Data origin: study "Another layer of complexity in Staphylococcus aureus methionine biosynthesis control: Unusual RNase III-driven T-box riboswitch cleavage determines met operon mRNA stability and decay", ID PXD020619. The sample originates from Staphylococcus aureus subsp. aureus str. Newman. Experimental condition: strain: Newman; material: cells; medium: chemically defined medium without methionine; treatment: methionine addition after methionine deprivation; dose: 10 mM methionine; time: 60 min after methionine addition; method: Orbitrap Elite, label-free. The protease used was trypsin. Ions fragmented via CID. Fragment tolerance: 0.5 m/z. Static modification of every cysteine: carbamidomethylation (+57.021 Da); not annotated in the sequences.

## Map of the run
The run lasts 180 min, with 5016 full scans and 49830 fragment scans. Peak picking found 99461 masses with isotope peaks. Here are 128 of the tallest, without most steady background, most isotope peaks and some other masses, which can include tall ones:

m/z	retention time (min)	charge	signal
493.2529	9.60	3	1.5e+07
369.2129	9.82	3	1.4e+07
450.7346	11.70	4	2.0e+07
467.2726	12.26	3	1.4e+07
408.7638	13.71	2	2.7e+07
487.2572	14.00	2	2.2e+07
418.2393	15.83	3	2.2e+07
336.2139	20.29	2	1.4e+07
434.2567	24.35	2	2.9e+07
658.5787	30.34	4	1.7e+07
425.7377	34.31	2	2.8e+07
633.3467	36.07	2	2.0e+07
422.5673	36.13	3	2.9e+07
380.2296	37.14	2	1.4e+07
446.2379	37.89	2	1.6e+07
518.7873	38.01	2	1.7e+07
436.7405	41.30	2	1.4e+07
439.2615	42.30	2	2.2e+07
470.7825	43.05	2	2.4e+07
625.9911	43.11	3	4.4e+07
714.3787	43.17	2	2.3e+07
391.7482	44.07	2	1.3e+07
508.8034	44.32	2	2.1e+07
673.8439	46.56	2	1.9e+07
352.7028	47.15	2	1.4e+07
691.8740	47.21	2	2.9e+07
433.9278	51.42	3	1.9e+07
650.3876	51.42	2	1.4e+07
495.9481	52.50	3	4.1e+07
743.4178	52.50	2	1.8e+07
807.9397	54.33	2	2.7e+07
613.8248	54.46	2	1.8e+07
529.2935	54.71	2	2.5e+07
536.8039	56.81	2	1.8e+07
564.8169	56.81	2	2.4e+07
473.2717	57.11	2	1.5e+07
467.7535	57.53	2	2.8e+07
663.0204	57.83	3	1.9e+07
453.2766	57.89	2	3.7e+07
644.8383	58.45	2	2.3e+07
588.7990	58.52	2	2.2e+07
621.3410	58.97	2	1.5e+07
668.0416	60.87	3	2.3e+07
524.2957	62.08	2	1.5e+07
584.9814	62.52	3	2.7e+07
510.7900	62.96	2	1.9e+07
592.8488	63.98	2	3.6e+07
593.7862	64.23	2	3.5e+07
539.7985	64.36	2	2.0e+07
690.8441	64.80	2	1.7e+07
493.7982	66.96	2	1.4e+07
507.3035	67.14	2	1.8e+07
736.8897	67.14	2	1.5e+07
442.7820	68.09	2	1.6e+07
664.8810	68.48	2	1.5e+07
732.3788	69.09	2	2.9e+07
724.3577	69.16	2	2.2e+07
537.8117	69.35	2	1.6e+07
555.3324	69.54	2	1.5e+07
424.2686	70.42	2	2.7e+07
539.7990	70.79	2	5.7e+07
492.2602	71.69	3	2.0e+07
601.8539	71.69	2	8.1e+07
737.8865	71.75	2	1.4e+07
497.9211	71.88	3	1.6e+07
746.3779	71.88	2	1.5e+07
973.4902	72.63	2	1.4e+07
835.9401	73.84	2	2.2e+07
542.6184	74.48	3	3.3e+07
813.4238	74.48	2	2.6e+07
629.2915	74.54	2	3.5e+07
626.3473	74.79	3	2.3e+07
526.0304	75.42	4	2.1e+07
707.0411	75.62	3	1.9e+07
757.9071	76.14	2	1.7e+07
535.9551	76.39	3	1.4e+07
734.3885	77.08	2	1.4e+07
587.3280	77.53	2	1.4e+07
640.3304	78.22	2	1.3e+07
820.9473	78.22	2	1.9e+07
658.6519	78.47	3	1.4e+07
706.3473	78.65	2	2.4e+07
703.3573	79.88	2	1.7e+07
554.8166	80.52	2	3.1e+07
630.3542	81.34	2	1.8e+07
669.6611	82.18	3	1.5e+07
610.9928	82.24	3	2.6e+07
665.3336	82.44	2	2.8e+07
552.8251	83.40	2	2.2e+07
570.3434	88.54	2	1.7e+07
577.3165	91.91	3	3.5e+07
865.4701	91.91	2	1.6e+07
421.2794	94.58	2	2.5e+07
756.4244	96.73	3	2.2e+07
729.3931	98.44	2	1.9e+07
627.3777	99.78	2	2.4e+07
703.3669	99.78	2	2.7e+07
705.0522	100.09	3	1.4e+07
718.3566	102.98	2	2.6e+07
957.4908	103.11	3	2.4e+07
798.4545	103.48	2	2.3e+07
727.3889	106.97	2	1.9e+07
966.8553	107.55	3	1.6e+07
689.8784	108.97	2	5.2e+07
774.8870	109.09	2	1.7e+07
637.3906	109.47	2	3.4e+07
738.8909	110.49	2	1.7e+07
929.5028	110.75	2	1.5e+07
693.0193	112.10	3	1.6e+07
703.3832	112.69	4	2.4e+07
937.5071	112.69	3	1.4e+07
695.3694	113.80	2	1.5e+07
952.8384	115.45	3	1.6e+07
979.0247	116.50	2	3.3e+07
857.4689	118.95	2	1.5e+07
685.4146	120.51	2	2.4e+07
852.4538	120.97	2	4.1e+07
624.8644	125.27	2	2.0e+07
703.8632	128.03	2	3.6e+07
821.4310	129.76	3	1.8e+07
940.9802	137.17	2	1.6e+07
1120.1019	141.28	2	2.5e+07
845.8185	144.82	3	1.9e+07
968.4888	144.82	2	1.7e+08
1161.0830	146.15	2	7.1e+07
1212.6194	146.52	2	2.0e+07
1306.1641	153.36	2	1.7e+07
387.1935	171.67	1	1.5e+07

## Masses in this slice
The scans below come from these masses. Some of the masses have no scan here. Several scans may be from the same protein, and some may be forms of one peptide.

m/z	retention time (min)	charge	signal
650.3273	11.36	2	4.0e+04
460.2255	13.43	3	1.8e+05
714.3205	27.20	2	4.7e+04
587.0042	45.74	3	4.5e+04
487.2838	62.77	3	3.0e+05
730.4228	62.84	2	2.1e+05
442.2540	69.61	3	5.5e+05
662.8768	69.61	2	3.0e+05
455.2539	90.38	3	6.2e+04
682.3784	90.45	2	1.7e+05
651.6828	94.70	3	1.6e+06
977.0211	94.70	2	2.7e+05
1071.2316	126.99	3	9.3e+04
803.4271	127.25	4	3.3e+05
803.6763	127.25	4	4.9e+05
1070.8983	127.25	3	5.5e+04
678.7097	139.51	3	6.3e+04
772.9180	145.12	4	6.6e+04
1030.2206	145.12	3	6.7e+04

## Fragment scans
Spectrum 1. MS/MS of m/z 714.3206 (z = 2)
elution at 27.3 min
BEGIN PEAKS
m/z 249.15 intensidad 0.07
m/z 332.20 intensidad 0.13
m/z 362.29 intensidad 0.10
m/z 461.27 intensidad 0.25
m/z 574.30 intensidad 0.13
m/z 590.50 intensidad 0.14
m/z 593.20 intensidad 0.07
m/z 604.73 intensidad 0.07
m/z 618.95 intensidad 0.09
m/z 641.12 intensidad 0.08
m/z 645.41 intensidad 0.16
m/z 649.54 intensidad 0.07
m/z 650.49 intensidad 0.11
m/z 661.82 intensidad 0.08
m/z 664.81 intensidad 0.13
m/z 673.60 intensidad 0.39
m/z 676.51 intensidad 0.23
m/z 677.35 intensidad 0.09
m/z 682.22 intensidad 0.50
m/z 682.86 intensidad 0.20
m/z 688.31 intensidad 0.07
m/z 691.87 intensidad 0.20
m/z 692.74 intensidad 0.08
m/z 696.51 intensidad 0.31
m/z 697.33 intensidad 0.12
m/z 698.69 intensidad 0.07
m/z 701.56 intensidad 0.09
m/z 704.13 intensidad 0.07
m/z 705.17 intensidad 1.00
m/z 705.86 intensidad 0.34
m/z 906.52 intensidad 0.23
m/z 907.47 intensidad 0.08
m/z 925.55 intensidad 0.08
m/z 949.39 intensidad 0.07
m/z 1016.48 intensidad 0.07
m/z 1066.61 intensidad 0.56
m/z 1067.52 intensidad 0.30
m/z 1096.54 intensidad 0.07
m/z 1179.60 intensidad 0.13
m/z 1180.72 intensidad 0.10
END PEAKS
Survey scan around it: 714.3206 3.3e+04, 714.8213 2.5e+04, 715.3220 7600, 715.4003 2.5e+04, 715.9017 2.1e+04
Fragment assignments: {"249.15": "b2+", "332.20": "y4+", "362.29": "b3+", "461.27": "y5+", "574.30": "y6+", "590.50": "y11++", "641.12": "y12++", "645.41": "y7+", "705.17": "prec-H2O++", "906.52": "y9+", "907.47": "y9+ isotope", "949.39": "b8-H2O+", "1066.61": "y10+", "1067.52": "y10+ isotope", "1096.54": "b9+", "1179.60": "y11+", "1180.72": "y11+ isotope"}
Peptide call: M(+15.99)TICNM(+15.99)AIEGGAK
Assignment confidence: 0.99
Source protein: 3-isopropylmalate dehydratase large subunit (leuC, A6QIQ5)

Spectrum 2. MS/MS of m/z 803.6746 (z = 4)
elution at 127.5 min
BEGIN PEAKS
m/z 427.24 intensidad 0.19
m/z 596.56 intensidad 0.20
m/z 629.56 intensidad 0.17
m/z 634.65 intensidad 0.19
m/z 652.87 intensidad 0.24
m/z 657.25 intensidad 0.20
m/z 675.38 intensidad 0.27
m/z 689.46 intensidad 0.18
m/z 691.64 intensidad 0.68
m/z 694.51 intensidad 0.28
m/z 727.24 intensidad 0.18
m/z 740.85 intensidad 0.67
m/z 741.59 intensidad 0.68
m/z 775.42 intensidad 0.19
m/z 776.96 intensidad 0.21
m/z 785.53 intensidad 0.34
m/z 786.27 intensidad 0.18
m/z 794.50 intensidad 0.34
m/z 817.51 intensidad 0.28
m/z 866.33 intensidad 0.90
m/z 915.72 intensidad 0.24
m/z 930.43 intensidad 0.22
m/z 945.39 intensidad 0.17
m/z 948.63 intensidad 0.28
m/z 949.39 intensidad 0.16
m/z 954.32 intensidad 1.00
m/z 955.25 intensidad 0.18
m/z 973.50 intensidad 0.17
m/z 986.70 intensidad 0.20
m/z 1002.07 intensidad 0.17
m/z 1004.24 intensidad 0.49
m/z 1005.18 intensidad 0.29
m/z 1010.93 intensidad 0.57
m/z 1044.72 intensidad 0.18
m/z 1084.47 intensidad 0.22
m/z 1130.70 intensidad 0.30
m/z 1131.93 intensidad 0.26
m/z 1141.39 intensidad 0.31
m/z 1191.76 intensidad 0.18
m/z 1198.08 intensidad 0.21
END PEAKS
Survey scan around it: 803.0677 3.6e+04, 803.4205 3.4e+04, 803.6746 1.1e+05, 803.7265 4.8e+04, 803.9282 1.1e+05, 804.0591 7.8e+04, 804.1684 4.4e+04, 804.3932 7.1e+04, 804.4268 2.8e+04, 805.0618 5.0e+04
Fragment assignments: {"427.24": "y4-H2O+", "596.56": "y10++", "634.65": "b11++", "652.87": "y11++", "689.46": "y6+", "741.59": "b13++", "817.51": "y7+ or y14++", "866.33": "y15++", "915.72": "y16++", "930.43": "y8+", "948.63": "y25+++", "954.32": "b17++", "973.50": "y17++", "1002.07": "b18-H2O++", "1010.93": "b18++", "1044.72": "y9+", "1084.47": "b19++", "1130.70": "b10+", "1141.39": "b20++", "1191.76": "y10+", "1198.08": "b21++"}
Peptide call: RPDLTFATLDHN(+0.98)VPTIDIFNIKDEIANK
Assignment confidence: 0.55
Alternative assignments: RPDLTFATLDHNVPTIDIFNIKDEIANK selected as M+1 (0.10)
Source protein: 3-isopropylmalate dehydratase large subunit (leuC, A6QIQ5), if the peptide is right

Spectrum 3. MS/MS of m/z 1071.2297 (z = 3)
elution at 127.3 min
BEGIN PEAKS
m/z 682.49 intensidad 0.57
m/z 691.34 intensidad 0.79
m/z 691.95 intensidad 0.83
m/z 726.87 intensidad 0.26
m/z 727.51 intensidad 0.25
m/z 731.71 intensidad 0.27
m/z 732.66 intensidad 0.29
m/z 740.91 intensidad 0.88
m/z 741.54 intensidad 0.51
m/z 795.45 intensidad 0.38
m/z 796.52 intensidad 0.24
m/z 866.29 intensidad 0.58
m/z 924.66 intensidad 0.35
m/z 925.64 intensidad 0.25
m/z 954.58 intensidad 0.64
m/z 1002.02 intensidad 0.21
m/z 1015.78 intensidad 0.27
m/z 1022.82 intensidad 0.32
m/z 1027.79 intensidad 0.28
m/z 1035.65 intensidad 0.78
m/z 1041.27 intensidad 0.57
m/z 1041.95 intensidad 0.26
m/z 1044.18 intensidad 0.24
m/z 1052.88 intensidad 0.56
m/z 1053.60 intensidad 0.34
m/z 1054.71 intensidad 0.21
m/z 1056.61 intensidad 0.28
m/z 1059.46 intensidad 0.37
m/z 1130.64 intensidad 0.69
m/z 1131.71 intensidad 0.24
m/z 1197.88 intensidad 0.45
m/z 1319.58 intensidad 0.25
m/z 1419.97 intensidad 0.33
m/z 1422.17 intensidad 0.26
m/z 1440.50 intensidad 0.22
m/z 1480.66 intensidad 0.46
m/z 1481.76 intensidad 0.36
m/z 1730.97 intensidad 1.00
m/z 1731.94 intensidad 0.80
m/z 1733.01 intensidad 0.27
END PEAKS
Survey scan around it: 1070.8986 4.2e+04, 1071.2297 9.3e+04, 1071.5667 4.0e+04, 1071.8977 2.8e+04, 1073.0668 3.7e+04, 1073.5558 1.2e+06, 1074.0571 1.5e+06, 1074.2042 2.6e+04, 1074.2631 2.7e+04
Fragment assignments: {"691.95": "b12++", "741.54": "b13++", "866.29": "y15++", "954.58": "b17++", "1002.02": "b18-H2O++", "1015.78": "b9+", "1022.82": "b27+++", "1041.95": "y18++", "1130.64": "b10+", "1131.71": "b10+ isotope", "1319.58": "b23++", "1419.97": "y12+", "1422.17": "y25++", "1730.97": "y15+", "1731.94": "y15+ isotope"}
Peptide call: RPDLTFATLDHN(+0.98)VPTIDIFNIKDEIANK
Assignment confidence: 0.50
Alternative assignments: RPDLTFATLDHNVPTIDIFNIKDEIANK selected as M+1 (0.10)
Source protein: 3-isopropylmalate dehydratase large subunit (leuC, A6QIQ5), if the peptide is right

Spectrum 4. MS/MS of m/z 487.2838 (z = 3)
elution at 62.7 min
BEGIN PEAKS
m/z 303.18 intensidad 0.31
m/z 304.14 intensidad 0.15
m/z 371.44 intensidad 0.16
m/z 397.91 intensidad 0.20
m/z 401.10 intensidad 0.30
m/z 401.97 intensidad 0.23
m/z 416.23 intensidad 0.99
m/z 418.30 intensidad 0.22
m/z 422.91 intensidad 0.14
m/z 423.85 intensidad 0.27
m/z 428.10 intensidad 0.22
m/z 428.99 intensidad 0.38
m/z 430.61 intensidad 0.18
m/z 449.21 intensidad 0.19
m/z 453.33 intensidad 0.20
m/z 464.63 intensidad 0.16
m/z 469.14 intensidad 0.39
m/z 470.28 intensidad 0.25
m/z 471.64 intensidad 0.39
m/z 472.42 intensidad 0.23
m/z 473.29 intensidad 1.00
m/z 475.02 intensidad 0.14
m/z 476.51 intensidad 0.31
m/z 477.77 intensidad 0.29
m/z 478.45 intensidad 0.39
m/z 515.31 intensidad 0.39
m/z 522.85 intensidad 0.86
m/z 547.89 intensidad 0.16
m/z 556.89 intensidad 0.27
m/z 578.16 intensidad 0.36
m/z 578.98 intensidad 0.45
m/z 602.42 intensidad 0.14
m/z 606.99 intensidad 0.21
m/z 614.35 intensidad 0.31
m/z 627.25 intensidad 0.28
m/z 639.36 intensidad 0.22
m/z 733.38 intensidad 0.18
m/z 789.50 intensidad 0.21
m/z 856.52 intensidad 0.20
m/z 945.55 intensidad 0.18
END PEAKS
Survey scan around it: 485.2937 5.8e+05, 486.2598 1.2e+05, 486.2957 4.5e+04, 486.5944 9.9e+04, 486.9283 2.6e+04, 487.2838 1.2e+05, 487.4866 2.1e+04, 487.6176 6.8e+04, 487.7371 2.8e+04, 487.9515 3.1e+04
Fragment assignments: {"416.23": "y4+", "423.85": "b8++", "473.29": "b9++", "515.31": "y5+", "522.85": "b10++", "614.35": "y6+", "733.38": "b7+", "945.55": "b9+"}
Peptide call: VHPNITAIVVPGSR
Assignment confidence: 0.90
Source protein: 3-isopropylmalate dehydratase large subunit (leuC, A6QIQ5)

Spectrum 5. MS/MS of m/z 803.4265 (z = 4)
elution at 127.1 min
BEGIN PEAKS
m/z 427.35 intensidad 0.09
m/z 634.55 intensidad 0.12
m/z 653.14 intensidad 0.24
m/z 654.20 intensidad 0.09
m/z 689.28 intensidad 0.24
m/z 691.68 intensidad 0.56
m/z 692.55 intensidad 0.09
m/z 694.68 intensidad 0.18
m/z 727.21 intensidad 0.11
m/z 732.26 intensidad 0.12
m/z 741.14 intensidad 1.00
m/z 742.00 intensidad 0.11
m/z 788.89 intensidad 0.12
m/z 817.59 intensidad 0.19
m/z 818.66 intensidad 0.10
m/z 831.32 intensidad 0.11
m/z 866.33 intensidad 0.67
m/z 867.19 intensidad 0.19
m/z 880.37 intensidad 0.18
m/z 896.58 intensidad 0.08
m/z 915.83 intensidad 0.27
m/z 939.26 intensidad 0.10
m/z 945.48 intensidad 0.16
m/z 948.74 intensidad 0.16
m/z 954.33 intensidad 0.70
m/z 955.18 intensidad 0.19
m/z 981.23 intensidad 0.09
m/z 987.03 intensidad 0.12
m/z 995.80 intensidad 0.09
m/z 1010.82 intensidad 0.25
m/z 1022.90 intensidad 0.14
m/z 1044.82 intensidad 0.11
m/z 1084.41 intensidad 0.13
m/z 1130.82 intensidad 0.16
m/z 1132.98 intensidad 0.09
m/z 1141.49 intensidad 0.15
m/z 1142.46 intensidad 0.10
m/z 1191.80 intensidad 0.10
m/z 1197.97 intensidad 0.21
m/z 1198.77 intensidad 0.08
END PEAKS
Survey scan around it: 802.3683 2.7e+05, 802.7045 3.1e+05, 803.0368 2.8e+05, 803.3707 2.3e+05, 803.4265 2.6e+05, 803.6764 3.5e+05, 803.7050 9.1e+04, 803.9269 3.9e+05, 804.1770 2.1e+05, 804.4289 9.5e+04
Fragment assignments: {"427.35": "y4-H2O+", "634.55": "b11++", "653.14": "y11++", "689.28": "y6+", "691.68": "b12++", "694.68": "y18+++", "741.14": "b13++", "817.59": "y7+ or y14++", "866.33": "y15++", "896.58": "b16++", "915.83": "y16++", "954.33": "b17++", "1010.82": "b18++", "1044.82": "y9+", "1084.41": "b19++", "1130.82": "b10+", "1141.49": "b20++", "1191.80": "y10+", "1197.97": "b21++"}
Peptide call: RPDLTFATLDHNVPTIDIFNIKDEIANK
Assignment confidence: 0.90
Source protein: 3-isopropylmalate dehydratase large subunit (leuC, A6QIQ5)

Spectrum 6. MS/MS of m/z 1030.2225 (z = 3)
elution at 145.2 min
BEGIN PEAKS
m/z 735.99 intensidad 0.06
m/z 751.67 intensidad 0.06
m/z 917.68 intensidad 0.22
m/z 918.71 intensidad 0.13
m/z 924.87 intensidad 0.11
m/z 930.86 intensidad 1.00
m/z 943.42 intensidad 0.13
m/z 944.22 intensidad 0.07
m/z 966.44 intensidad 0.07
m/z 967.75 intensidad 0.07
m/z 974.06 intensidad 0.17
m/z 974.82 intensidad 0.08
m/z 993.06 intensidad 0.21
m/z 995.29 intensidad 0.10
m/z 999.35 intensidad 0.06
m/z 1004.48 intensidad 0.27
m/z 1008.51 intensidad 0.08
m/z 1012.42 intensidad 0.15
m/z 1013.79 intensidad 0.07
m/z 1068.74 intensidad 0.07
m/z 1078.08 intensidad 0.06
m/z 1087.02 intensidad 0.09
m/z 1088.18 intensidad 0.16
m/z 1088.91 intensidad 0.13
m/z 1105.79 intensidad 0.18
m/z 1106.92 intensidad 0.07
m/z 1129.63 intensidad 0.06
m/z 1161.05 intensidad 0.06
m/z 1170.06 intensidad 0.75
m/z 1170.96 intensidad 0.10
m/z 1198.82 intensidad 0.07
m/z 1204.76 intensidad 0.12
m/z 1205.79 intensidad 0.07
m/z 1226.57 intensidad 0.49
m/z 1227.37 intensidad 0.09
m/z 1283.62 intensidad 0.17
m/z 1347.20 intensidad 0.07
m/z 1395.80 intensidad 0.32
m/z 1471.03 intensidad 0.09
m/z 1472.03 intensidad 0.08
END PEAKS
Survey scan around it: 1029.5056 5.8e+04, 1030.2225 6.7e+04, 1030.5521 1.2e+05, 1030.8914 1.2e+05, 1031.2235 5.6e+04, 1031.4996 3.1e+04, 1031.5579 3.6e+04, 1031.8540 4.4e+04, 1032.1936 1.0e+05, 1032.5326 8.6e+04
Fragment assignments: {"735.99": "y13++", "751.67": "b7+", "917.68": "y8+", "918.71": "y8+ isotope", "930.86": "y24+++", "943.42": "b16++", "1004.48": "y9+", "1087.02": "b19++", "1088.18": "y19++", "1105.79": "y10+", "1106.92": "y10+ isotope", "1170.06": "y20++", "1204.76": "y11+", "1205.79": "y11+ isotope", "1226.57": "y21++", "1347.20": "y23++", "1471.03": "y13+", "1472.03": "y13+ isotope"}
Peptide call: LGEPQLLYIDLHLIHEVTSPQAFEGLR
Assignment confidence: 0.90
Source protein: 3-isopropylmalate dehydratase large subunit (leuC, A6QIQ5)

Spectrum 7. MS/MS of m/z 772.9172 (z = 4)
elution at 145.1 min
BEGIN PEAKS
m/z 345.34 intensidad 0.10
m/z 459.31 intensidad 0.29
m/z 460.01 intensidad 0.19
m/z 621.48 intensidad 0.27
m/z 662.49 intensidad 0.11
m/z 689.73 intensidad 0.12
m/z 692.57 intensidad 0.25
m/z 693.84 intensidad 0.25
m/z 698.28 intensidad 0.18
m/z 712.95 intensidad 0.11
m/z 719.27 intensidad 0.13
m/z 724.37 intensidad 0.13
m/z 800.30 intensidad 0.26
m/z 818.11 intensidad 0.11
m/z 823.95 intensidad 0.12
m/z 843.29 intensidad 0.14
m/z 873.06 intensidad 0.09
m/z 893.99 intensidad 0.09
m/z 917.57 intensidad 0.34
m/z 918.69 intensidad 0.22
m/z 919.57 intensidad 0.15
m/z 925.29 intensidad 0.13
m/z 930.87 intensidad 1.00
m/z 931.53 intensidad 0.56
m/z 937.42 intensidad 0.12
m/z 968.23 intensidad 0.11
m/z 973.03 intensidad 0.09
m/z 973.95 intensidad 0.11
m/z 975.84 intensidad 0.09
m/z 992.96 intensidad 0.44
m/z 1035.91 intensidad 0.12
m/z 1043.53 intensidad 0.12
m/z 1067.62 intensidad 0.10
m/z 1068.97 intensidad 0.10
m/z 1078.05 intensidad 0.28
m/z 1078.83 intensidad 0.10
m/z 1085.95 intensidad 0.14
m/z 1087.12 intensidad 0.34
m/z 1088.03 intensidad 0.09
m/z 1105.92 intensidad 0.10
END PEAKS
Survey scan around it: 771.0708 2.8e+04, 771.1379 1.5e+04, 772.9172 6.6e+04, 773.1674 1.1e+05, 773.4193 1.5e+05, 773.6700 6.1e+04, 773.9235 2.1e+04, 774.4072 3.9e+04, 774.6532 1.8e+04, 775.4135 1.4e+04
Fragment assignments: {"345.34": "y3+", "459.31": "y8++", "621.48": "y5+", "692.57": "y6+", "917.57": "y8+", "918.69": "y8+ isotope", "930.87": "y24+++", "973.95": "y25+++ or y17++", "992.96": "b17++ or y26+++", "1043.53": "b18++"}
Peptide call: LGEPQLLYIDLHLIHEVTSPQAFEGLR
Assignment confidence: 0.90
Source protein: 3-isopropylmalate dehydratase large subunit (leuC, A6QIQ5)

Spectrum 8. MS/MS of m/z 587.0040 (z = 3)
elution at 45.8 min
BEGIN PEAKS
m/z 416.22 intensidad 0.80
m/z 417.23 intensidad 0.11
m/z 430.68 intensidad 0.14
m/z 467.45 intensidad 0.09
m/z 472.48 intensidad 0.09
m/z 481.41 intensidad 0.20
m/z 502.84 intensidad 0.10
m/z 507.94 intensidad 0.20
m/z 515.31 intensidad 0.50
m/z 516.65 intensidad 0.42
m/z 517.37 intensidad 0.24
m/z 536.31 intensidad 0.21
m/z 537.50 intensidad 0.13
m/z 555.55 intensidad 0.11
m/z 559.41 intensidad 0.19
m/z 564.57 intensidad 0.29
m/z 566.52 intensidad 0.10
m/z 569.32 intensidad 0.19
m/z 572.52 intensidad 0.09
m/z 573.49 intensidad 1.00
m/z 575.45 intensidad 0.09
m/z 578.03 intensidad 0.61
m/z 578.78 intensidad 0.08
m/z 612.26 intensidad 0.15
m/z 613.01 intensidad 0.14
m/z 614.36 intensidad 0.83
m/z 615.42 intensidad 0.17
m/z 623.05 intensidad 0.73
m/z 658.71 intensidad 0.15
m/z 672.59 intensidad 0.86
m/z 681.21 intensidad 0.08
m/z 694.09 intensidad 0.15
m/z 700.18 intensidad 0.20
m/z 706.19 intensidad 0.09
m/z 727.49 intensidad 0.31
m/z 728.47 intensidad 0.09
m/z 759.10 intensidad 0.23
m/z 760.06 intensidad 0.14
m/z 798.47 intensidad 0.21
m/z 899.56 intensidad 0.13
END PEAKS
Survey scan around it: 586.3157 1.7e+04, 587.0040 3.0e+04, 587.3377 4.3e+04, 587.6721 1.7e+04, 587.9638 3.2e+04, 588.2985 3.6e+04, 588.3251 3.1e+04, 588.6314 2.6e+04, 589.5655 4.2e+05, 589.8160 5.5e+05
Relative to scan 4, the neutral mass is about 299.16 Da heavier. Recurring here: scan 4's y4+, y5+ and y6+. Moved by the same mass, divided by the ion's charge: scan 4's b8++ to 573.49 (b11++ here), b9++ to 623.05 (b12++ here), b10++ to 672.59 (b13++ here).
Fragment assignments: {"416.22": "y4+", "417.23": "y4+ isotope", "430.68": "b8++", "481.41": "b9++", "507.94": "b10-H2O++", "515.31": "y5+", "516.65": "b10++", "536.31": "b5+", "573.49": "b11++", "614.36": "y6+", "615.42": "y6+ isotope", "623.05": "b12++", "672.59": "b13++", "681.21": "y13++", "727.49": "y7+", "728.47": "y7+ isotope", "798.47": "y8+", "899.56": "y9+"}
Peptide call: GNKVHPNITAIVVPGSR
Assignment confidence: 0.99
Source protein: 3-isopropylmalate dehydratase large subunit (leuC, A6QIQ5)

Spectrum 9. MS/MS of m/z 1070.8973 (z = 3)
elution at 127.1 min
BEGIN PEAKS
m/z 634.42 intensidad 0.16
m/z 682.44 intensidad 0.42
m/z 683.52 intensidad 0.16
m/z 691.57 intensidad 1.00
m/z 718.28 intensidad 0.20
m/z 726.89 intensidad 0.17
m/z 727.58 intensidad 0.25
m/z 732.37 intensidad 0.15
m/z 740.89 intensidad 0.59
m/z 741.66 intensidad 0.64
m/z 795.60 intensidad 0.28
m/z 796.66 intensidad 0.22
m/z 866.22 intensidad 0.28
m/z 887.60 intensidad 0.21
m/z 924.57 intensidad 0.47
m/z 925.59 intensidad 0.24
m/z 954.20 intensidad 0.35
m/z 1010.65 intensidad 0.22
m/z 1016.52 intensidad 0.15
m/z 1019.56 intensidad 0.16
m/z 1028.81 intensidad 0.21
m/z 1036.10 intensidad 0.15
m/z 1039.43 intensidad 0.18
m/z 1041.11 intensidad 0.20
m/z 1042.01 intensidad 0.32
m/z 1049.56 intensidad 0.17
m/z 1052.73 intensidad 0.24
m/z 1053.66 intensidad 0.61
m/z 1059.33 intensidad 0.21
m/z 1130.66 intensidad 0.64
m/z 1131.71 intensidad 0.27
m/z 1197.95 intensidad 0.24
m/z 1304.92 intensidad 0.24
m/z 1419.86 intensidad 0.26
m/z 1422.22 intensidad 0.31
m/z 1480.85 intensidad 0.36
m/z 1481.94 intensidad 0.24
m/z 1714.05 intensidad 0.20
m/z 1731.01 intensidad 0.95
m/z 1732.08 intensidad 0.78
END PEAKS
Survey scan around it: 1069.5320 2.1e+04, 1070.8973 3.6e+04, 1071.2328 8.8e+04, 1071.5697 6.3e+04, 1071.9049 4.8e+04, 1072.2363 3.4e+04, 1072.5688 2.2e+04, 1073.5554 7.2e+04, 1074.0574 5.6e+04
The same neutral mass as scan 5, at another charge and at about the same time. Shared peaks include that scan's b10+, b11++, b12++, b13++, b17++, b18++, b21++ and y15++.
Fragment assignments: {"634.42": "b11++", "691.57": "b12++", "740.89": "b13++", "866.22": "y15++", "887.60": "b16-H2O++", "954.20": "b17++", "1010.65": "b18++", "1041.11": "y18++", "1130.66": "b10+", "1131.71": "b10+ isotope", "1197.95": "b21++", "1304.92": "y11+", "1419.86": "y12+", "1422.22": "y25++", "1480.85": "b13+", "1481.94": "b13+ isotope", "1731.01": "y15+", "1732.08": "y15+ isotope"}
Peptide call: RPDLTFATLDHNVPTIDIFNIKDEIANK
Assignment confidence: 0.90
Source protein: 3-isopropylmalate dehydratase large subunit (leuC, A6QIQ5)

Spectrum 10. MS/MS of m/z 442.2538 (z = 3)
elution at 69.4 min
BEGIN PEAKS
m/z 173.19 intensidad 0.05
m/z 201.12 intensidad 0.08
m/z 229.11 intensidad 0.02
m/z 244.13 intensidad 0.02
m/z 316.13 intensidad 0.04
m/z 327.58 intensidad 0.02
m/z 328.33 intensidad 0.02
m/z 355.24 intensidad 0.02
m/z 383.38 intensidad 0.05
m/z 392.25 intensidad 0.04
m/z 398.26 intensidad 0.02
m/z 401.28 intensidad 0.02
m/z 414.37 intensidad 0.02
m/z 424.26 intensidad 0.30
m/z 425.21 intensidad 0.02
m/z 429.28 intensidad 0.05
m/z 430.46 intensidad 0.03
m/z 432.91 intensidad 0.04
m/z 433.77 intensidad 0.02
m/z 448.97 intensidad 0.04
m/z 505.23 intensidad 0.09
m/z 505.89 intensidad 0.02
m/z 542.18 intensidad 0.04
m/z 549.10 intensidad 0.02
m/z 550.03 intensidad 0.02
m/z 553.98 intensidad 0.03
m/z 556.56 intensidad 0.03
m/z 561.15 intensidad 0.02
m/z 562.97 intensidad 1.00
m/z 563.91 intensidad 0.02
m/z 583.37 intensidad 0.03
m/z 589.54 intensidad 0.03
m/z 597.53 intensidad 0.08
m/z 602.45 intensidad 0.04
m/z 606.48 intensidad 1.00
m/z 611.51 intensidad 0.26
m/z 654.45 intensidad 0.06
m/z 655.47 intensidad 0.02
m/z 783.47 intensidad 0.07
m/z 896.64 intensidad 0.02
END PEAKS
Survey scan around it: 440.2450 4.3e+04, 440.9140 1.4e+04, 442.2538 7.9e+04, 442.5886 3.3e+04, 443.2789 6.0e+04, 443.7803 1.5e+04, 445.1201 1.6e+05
Fragment assignments: {"173.19": "a2+", "201.12": "b2+", "316.13": "b3+", "392.25": "y7++", "401.28": "a4+", "429.28": "b4+", "448.97": "y8++", "505.23": "y9++", "562.97": "y10++", "583.37": "y5+", "597.53": "y11-H2O++", "606.48": "y11++", "654.45": "y6+", "655.47": "y6+ isotope", "783.47": "y7+"}
Peptide call: LSDLIEASHIVK
Assignment confidence: 0.99
Source protein: 3-isopropylmalate dehydratase large subunit (leuC, A6QIQ5)

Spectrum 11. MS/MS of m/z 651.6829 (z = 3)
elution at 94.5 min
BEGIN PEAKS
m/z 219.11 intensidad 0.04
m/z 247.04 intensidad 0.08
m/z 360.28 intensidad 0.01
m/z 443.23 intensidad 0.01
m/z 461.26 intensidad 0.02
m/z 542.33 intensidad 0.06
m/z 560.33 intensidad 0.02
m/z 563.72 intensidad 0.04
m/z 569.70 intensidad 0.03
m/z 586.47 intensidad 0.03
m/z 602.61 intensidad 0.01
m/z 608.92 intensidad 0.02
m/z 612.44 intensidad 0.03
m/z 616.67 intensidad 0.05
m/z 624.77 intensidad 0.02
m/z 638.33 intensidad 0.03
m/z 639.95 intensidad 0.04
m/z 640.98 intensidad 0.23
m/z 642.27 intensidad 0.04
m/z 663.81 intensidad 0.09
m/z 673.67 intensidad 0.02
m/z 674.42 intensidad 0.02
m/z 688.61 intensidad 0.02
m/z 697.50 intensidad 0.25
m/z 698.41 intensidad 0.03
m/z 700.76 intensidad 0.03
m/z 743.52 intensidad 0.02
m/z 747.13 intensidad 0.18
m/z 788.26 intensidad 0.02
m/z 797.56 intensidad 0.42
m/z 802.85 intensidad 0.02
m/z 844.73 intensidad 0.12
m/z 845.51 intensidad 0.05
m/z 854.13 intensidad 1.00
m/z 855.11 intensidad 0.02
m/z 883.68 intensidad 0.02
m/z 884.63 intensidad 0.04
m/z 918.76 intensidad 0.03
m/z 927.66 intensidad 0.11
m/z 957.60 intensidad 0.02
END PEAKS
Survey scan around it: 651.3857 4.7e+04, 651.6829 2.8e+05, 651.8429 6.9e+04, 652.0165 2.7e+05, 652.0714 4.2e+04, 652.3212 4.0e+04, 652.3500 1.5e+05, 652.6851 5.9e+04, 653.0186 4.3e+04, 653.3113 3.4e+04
Fragment assignments: {"219.11": "a2+", "247.04": "b2+", "360.28": "b3+", "461.26": "b4+", "542.33": "b5-H2O+", "560.33": "b5+", "608.92": "b11++", "612.44": "y10++", "638.33": "y5+", "640.98": "y11++", "697.50": "y12++", "747.13": "y13++", "797.56": "y14++", "844.73": "b8+ or y15-H2O++", "854.13": "y15++", "927.66": "y16++"}
Peptide call: VFLTVLGNDKEVENTFK
Assignment confidence: 0.99
Source protein: Ribosome-binding factor A (rbfA, A6QGG9)

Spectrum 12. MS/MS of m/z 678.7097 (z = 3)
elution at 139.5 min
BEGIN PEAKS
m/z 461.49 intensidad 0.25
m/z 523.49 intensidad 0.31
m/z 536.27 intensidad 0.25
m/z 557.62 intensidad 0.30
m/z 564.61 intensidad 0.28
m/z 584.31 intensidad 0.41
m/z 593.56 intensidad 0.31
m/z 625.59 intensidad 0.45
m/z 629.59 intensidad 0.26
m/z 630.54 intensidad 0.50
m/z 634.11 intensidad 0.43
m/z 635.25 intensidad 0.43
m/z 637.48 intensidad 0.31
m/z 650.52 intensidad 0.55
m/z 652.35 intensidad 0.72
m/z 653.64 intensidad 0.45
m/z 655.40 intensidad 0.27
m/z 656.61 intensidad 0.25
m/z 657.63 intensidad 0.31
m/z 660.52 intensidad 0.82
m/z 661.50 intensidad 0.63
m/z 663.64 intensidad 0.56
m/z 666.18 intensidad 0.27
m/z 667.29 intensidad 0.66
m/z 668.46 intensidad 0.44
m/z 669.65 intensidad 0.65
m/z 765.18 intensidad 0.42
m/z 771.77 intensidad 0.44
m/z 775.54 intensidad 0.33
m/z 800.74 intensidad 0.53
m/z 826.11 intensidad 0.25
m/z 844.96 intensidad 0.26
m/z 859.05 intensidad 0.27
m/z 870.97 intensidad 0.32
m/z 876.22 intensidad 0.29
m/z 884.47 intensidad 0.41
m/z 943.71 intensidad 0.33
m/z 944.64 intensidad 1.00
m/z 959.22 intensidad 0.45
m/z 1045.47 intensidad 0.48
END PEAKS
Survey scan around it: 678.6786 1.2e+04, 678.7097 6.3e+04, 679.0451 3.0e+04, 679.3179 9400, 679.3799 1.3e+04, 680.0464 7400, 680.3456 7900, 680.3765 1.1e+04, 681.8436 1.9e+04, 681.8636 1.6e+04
Fragment assignments: {"523.49": "b10++", "536.27": "y10-H2O++ or y10-NH3++", "630.54": "b12++", "775.54": "y7+", "844.96": "b16++", "944.64": "b18++"}
Peptide call: VGFITITDVVLTNDLSQAK
Assignment confidence: 0.60
Source protein: Ribosome-binding factor A (rbfA, A6QGG9), if the peptide is right

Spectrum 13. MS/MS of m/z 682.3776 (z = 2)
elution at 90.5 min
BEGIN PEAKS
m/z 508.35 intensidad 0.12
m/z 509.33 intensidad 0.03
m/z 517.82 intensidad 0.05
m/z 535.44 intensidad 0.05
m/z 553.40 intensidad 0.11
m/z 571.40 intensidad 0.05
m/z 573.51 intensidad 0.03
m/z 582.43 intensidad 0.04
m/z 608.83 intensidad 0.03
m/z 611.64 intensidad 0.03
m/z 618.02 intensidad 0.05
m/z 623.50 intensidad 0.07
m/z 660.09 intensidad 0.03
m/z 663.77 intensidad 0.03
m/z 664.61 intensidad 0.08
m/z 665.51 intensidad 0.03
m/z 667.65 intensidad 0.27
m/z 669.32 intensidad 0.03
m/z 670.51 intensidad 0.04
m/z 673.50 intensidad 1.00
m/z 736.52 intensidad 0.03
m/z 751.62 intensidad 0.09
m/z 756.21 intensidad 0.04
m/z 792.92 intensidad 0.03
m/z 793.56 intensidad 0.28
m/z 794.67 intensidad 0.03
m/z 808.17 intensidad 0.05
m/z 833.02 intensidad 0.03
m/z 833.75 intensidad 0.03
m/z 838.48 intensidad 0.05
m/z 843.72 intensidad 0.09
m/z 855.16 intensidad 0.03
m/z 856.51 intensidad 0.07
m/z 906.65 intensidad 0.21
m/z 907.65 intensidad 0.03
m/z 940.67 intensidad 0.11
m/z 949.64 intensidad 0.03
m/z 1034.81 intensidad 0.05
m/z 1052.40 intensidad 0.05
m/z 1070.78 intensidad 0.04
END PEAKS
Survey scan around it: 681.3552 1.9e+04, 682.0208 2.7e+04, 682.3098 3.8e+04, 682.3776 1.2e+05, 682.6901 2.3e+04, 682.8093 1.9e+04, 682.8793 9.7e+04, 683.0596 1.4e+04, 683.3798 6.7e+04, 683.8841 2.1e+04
Fragment assignments: {"508.35": "y4+", "509.33": "y4+ isotope", "553.40": "b5-H2O+", "571.40": "b5+", "582.43": "y10++", "618.02": "y11++", "623.50": "y5+", "673.50": "prec-H2O++", "736.52": "y6+", "793.56": "y7+", "794.67": "y7+ isotope", "838.48": "b8-H2O+", "856.51": "b8+", "906.65": "y8+", "907.65": "y8+ isotope", "940.67": "b9-NH3+", "1034.81": "y9+", "1070.78": "b10+"}
Peptide call: EAEKLGLDTIFK
Assignment confidence: 0.99
Source protein: 3-isopropylmalate dehydratase large subunit (leuC, A6QIQ5)

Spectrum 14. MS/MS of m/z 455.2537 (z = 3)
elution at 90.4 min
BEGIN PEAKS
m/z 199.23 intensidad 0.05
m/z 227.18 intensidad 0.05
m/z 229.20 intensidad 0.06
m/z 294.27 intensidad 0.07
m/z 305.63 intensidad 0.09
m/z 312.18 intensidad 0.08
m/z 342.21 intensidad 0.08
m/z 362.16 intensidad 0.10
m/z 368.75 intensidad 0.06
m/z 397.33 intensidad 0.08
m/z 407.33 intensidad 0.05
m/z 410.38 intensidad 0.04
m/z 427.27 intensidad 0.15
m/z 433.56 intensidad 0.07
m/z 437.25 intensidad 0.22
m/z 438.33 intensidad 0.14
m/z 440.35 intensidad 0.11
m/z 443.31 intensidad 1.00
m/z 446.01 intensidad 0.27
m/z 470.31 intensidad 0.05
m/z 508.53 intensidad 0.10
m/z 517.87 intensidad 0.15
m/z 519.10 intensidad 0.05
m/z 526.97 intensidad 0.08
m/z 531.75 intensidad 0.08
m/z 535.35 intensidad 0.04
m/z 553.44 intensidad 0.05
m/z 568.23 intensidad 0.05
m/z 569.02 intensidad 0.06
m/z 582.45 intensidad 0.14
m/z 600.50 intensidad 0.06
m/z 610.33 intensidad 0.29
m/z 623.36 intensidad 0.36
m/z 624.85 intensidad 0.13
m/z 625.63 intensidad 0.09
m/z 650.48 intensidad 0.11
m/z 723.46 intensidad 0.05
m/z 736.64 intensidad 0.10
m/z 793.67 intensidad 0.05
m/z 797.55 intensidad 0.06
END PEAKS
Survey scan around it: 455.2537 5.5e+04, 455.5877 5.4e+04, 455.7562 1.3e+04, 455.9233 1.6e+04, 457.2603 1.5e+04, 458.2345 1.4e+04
The same neutral mass as scan 13, at another charge and at about the same time. The peaks in common include scan 13's y4+, y5+, y6+, y7+ and y10++.
Fragment assignments: {"294.27": "y2+", "312.18": "b3-H2O+ or y5++", "368.75": "y6++", "397.33": "y7++", "407.33": "y3+", "440.35": "b4-H2O+", "508.53": "y4+", "517.87": "y9++", "526.97": "b10-H2O++", "553.44": "b5-H2O+", "582.45": "y10++", "623.36": "y5+", "736.64": "y6+", "793.67": "y7+"}
Peptide call: EAEKLGLDTIFK
Assignment confidence: 0.99
Source protein: 3-isopropylmalate dehydratase large subunit (leuC, A6QIQ5)

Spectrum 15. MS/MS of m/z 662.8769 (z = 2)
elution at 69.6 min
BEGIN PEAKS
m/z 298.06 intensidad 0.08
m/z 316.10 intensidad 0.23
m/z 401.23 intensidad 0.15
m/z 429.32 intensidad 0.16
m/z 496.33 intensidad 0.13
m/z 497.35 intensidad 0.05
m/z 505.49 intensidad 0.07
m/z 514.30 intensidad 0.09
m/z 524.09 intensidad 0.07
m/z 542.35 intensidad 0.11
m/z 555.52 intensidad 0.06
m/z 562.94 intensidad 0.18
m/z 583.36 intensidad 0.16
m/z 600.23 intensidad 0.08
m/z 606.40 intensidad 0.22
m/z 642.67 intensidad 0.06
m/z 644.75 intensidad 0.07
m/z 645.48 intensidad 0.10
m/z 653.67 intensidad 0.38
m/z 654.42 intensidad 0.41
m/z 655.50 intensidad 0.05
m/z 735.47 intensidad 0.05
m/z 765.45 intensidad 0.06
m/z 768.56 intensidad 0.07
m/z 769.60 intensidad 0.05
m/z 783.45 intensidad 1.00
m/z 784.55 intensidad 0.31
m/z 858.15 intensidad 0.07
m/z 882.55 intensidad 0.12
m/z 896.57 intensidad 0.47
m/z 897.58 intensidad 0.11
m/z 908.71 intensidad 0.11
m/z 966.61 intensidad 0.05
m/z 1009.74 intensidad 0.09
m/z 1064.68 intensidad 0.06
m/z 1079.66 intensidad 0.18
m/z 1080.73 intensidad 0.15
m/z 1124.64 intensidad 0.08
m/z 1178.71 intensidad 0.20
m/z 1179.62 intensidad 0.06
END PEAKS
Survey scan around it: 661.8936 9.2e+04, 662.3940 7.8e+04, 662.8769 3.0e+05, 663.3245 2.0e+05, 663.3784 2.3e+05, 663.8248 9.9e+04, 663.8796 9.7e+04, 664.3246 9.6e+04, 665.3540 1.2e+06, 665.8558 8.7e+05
Same neutral mass as scan 10, in a different charge state and at about the same time. Shared peaks include that scan's b3+, b4+, y5+, y6+, y7+, y9++, y10++ and y11++.
Fragment assignments: {"298.06": "b3-H2O+", "316.10": "b3+", "401.23": "a4+", "429.32": "b4+", "496.33": "y4+", "497.35": "y4+ isotope", "505.49": "y9++", "514.30": "a5+", "542.35": "b5+", "562.94": "y10++", "583.36": "y5+", "606.40": "y11++", "653.67": "prec-H2O++", "654.42": "y6+", "655.50": "y6+ isotope", "765.45": "y7-H2O+", "783.45": "y7+", "784.55": "y7+ isotope", "896.57": "y8+", "897.58": "y8+ isotope", "966.61": "b9+", "1009.74": "y9+", "1079.66": "b10+", "1080.73": "b10+ isotope", "1124.64": "y10+", "1178.71": "b11+", "1179.62": "b11+ isotope"}
Peptide call: LSDLIEASHIVK
Assignment confidence: 0.99
Source protein: 3-isopropylmalate dehydratase large subunit (leuC, A6QIQ5)

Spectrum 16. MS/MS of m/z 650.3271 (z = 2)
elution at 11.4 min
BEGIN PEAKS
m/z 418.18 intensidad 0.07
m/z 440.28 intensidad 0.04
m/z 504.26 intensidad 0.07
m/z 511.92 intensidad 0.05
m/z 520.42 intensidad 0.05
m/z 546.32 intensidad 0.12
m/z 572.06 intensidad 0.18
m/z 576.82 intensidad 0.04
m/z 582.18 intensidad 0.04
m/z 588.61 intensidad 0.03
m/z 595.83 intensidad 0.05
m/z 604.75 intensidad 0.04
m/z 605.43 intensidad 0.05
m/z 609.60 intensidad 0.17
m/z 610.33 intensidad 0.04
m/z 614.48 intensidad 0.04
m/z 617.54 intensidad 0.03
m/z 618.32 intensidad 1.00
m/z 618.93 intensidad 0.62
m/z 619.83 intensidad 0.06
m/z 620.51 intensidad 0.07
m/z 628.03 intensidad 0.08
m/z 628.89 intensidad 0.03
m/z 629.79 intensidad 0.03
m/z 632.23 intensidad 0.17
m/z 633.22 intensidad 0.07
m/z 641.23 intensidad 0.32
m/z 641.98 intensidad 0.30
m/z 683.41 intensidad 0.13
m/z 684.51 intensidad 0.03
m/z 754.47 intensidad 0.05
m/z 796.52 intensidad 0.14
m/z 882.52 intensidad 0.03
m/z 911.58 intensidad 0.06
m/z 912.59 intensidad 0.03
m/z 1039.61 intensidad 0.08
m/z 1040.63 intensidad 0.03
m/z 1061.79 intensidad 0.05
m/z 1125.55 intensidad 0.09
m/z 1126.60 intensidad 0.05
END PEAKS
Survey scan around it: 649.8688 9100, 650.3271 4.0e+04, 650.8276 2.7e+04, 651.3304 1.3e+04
Fragment assignments: {"418.18": "y3+", "504.26": "b4+", "520.42": "y8++", "546.32": "y4+", "576.82": "y9++", "641.23": "prec-H2O++", "683.41": "y5+", "684.51": "y5+ isotope", "754.47": "b6+", "796.52": "y6+", "882.52": "b7+", "911.58": "y7+", "912.59": "y7+ isotope", "1039.61": "y8+", "1040.63": "y8+ isotope", "1125.55": "b9+", "1126.60": "b9+ isotope"}
Peptide call: M(+15.99)IQDLHKQDR
Assignment confidence: 0.99
Source protein: Ribosome-binding factor A (rbfA, A6QGG9)

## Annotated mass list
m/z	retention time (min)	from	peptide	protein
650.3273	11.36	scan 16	M(+15.99)IQDLHKQDR	rbfA
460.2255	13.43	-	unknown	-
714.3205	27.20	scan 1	M(+15.99)TICNM(+15.99)AIEGGAK	leuC
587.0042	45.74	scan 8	GNKVHPNITAIVVPGSR	leuC
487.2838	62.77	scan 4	VHPNITAIVVPGSR	leuC
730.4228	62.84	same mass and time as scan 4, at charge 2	VHPNITAIVVPGSR	leuC
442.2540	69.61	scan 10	LSDLIEASHIVK	leuC
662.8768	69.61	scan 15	LSDLIEASHIVK	leuC
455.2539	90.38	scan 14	EAEKLGLDTIFK	leuC
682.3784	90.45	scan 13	EAEKLGLDTIFK	leuC
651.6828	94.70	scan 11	VFLTVLGNDKEVENTFK	rbfA
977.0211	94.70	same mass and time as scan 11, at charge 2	VFLTVLGNDKEVENTFK	rbfA
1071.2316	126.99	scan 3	RPDLTFATLDHN(+0.98)VPTIDIFNIKDEIANK (uncertain)	leuC, if the peptide is right
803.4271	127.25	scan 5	RPDLTFATLDHNVPTIDIFNIKDEIANK	leuC
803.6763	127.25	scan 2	RPDLTFATLDHN(+0.98)VPTIDIFNIKDEIANK (uncertain)	leuC, if the peptide is right
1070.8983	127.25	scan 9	RPDLTFATLDHNVPTIDIFNIKDEIANK	leuC
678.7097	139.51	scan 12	VGFITITDVVLTNDLSQAK (uncertain)	rbfA, if the peptide is right
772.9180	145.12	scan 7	LGEPQLLYIDLHLIHEVTSPQAFEGLR	leuC
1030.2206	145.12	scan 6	LGEPQLLYIDLHLIHEVTSPQAFEGLR	leuC

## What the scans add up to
- Scans 1, 4, 5, 6, 7, 8, 9, 10, 13, 14 and 15: 7 peptides of 3-isopropylmalate dehydratase large subunit (leuC, A6QIQ5). These scans cover residues 19-45, 53-80, 216-228, 341-369 and 374-385 of its 456 residues. Scans 2 and 3 may belong here too.
- Scans 11 and 16: 2 peptides of Ribosome-binding factor A (rbfA, A6QGG9). These scans cover residues 49-65 and 107-116 of its 116 residues. Scan 12 may belong here too.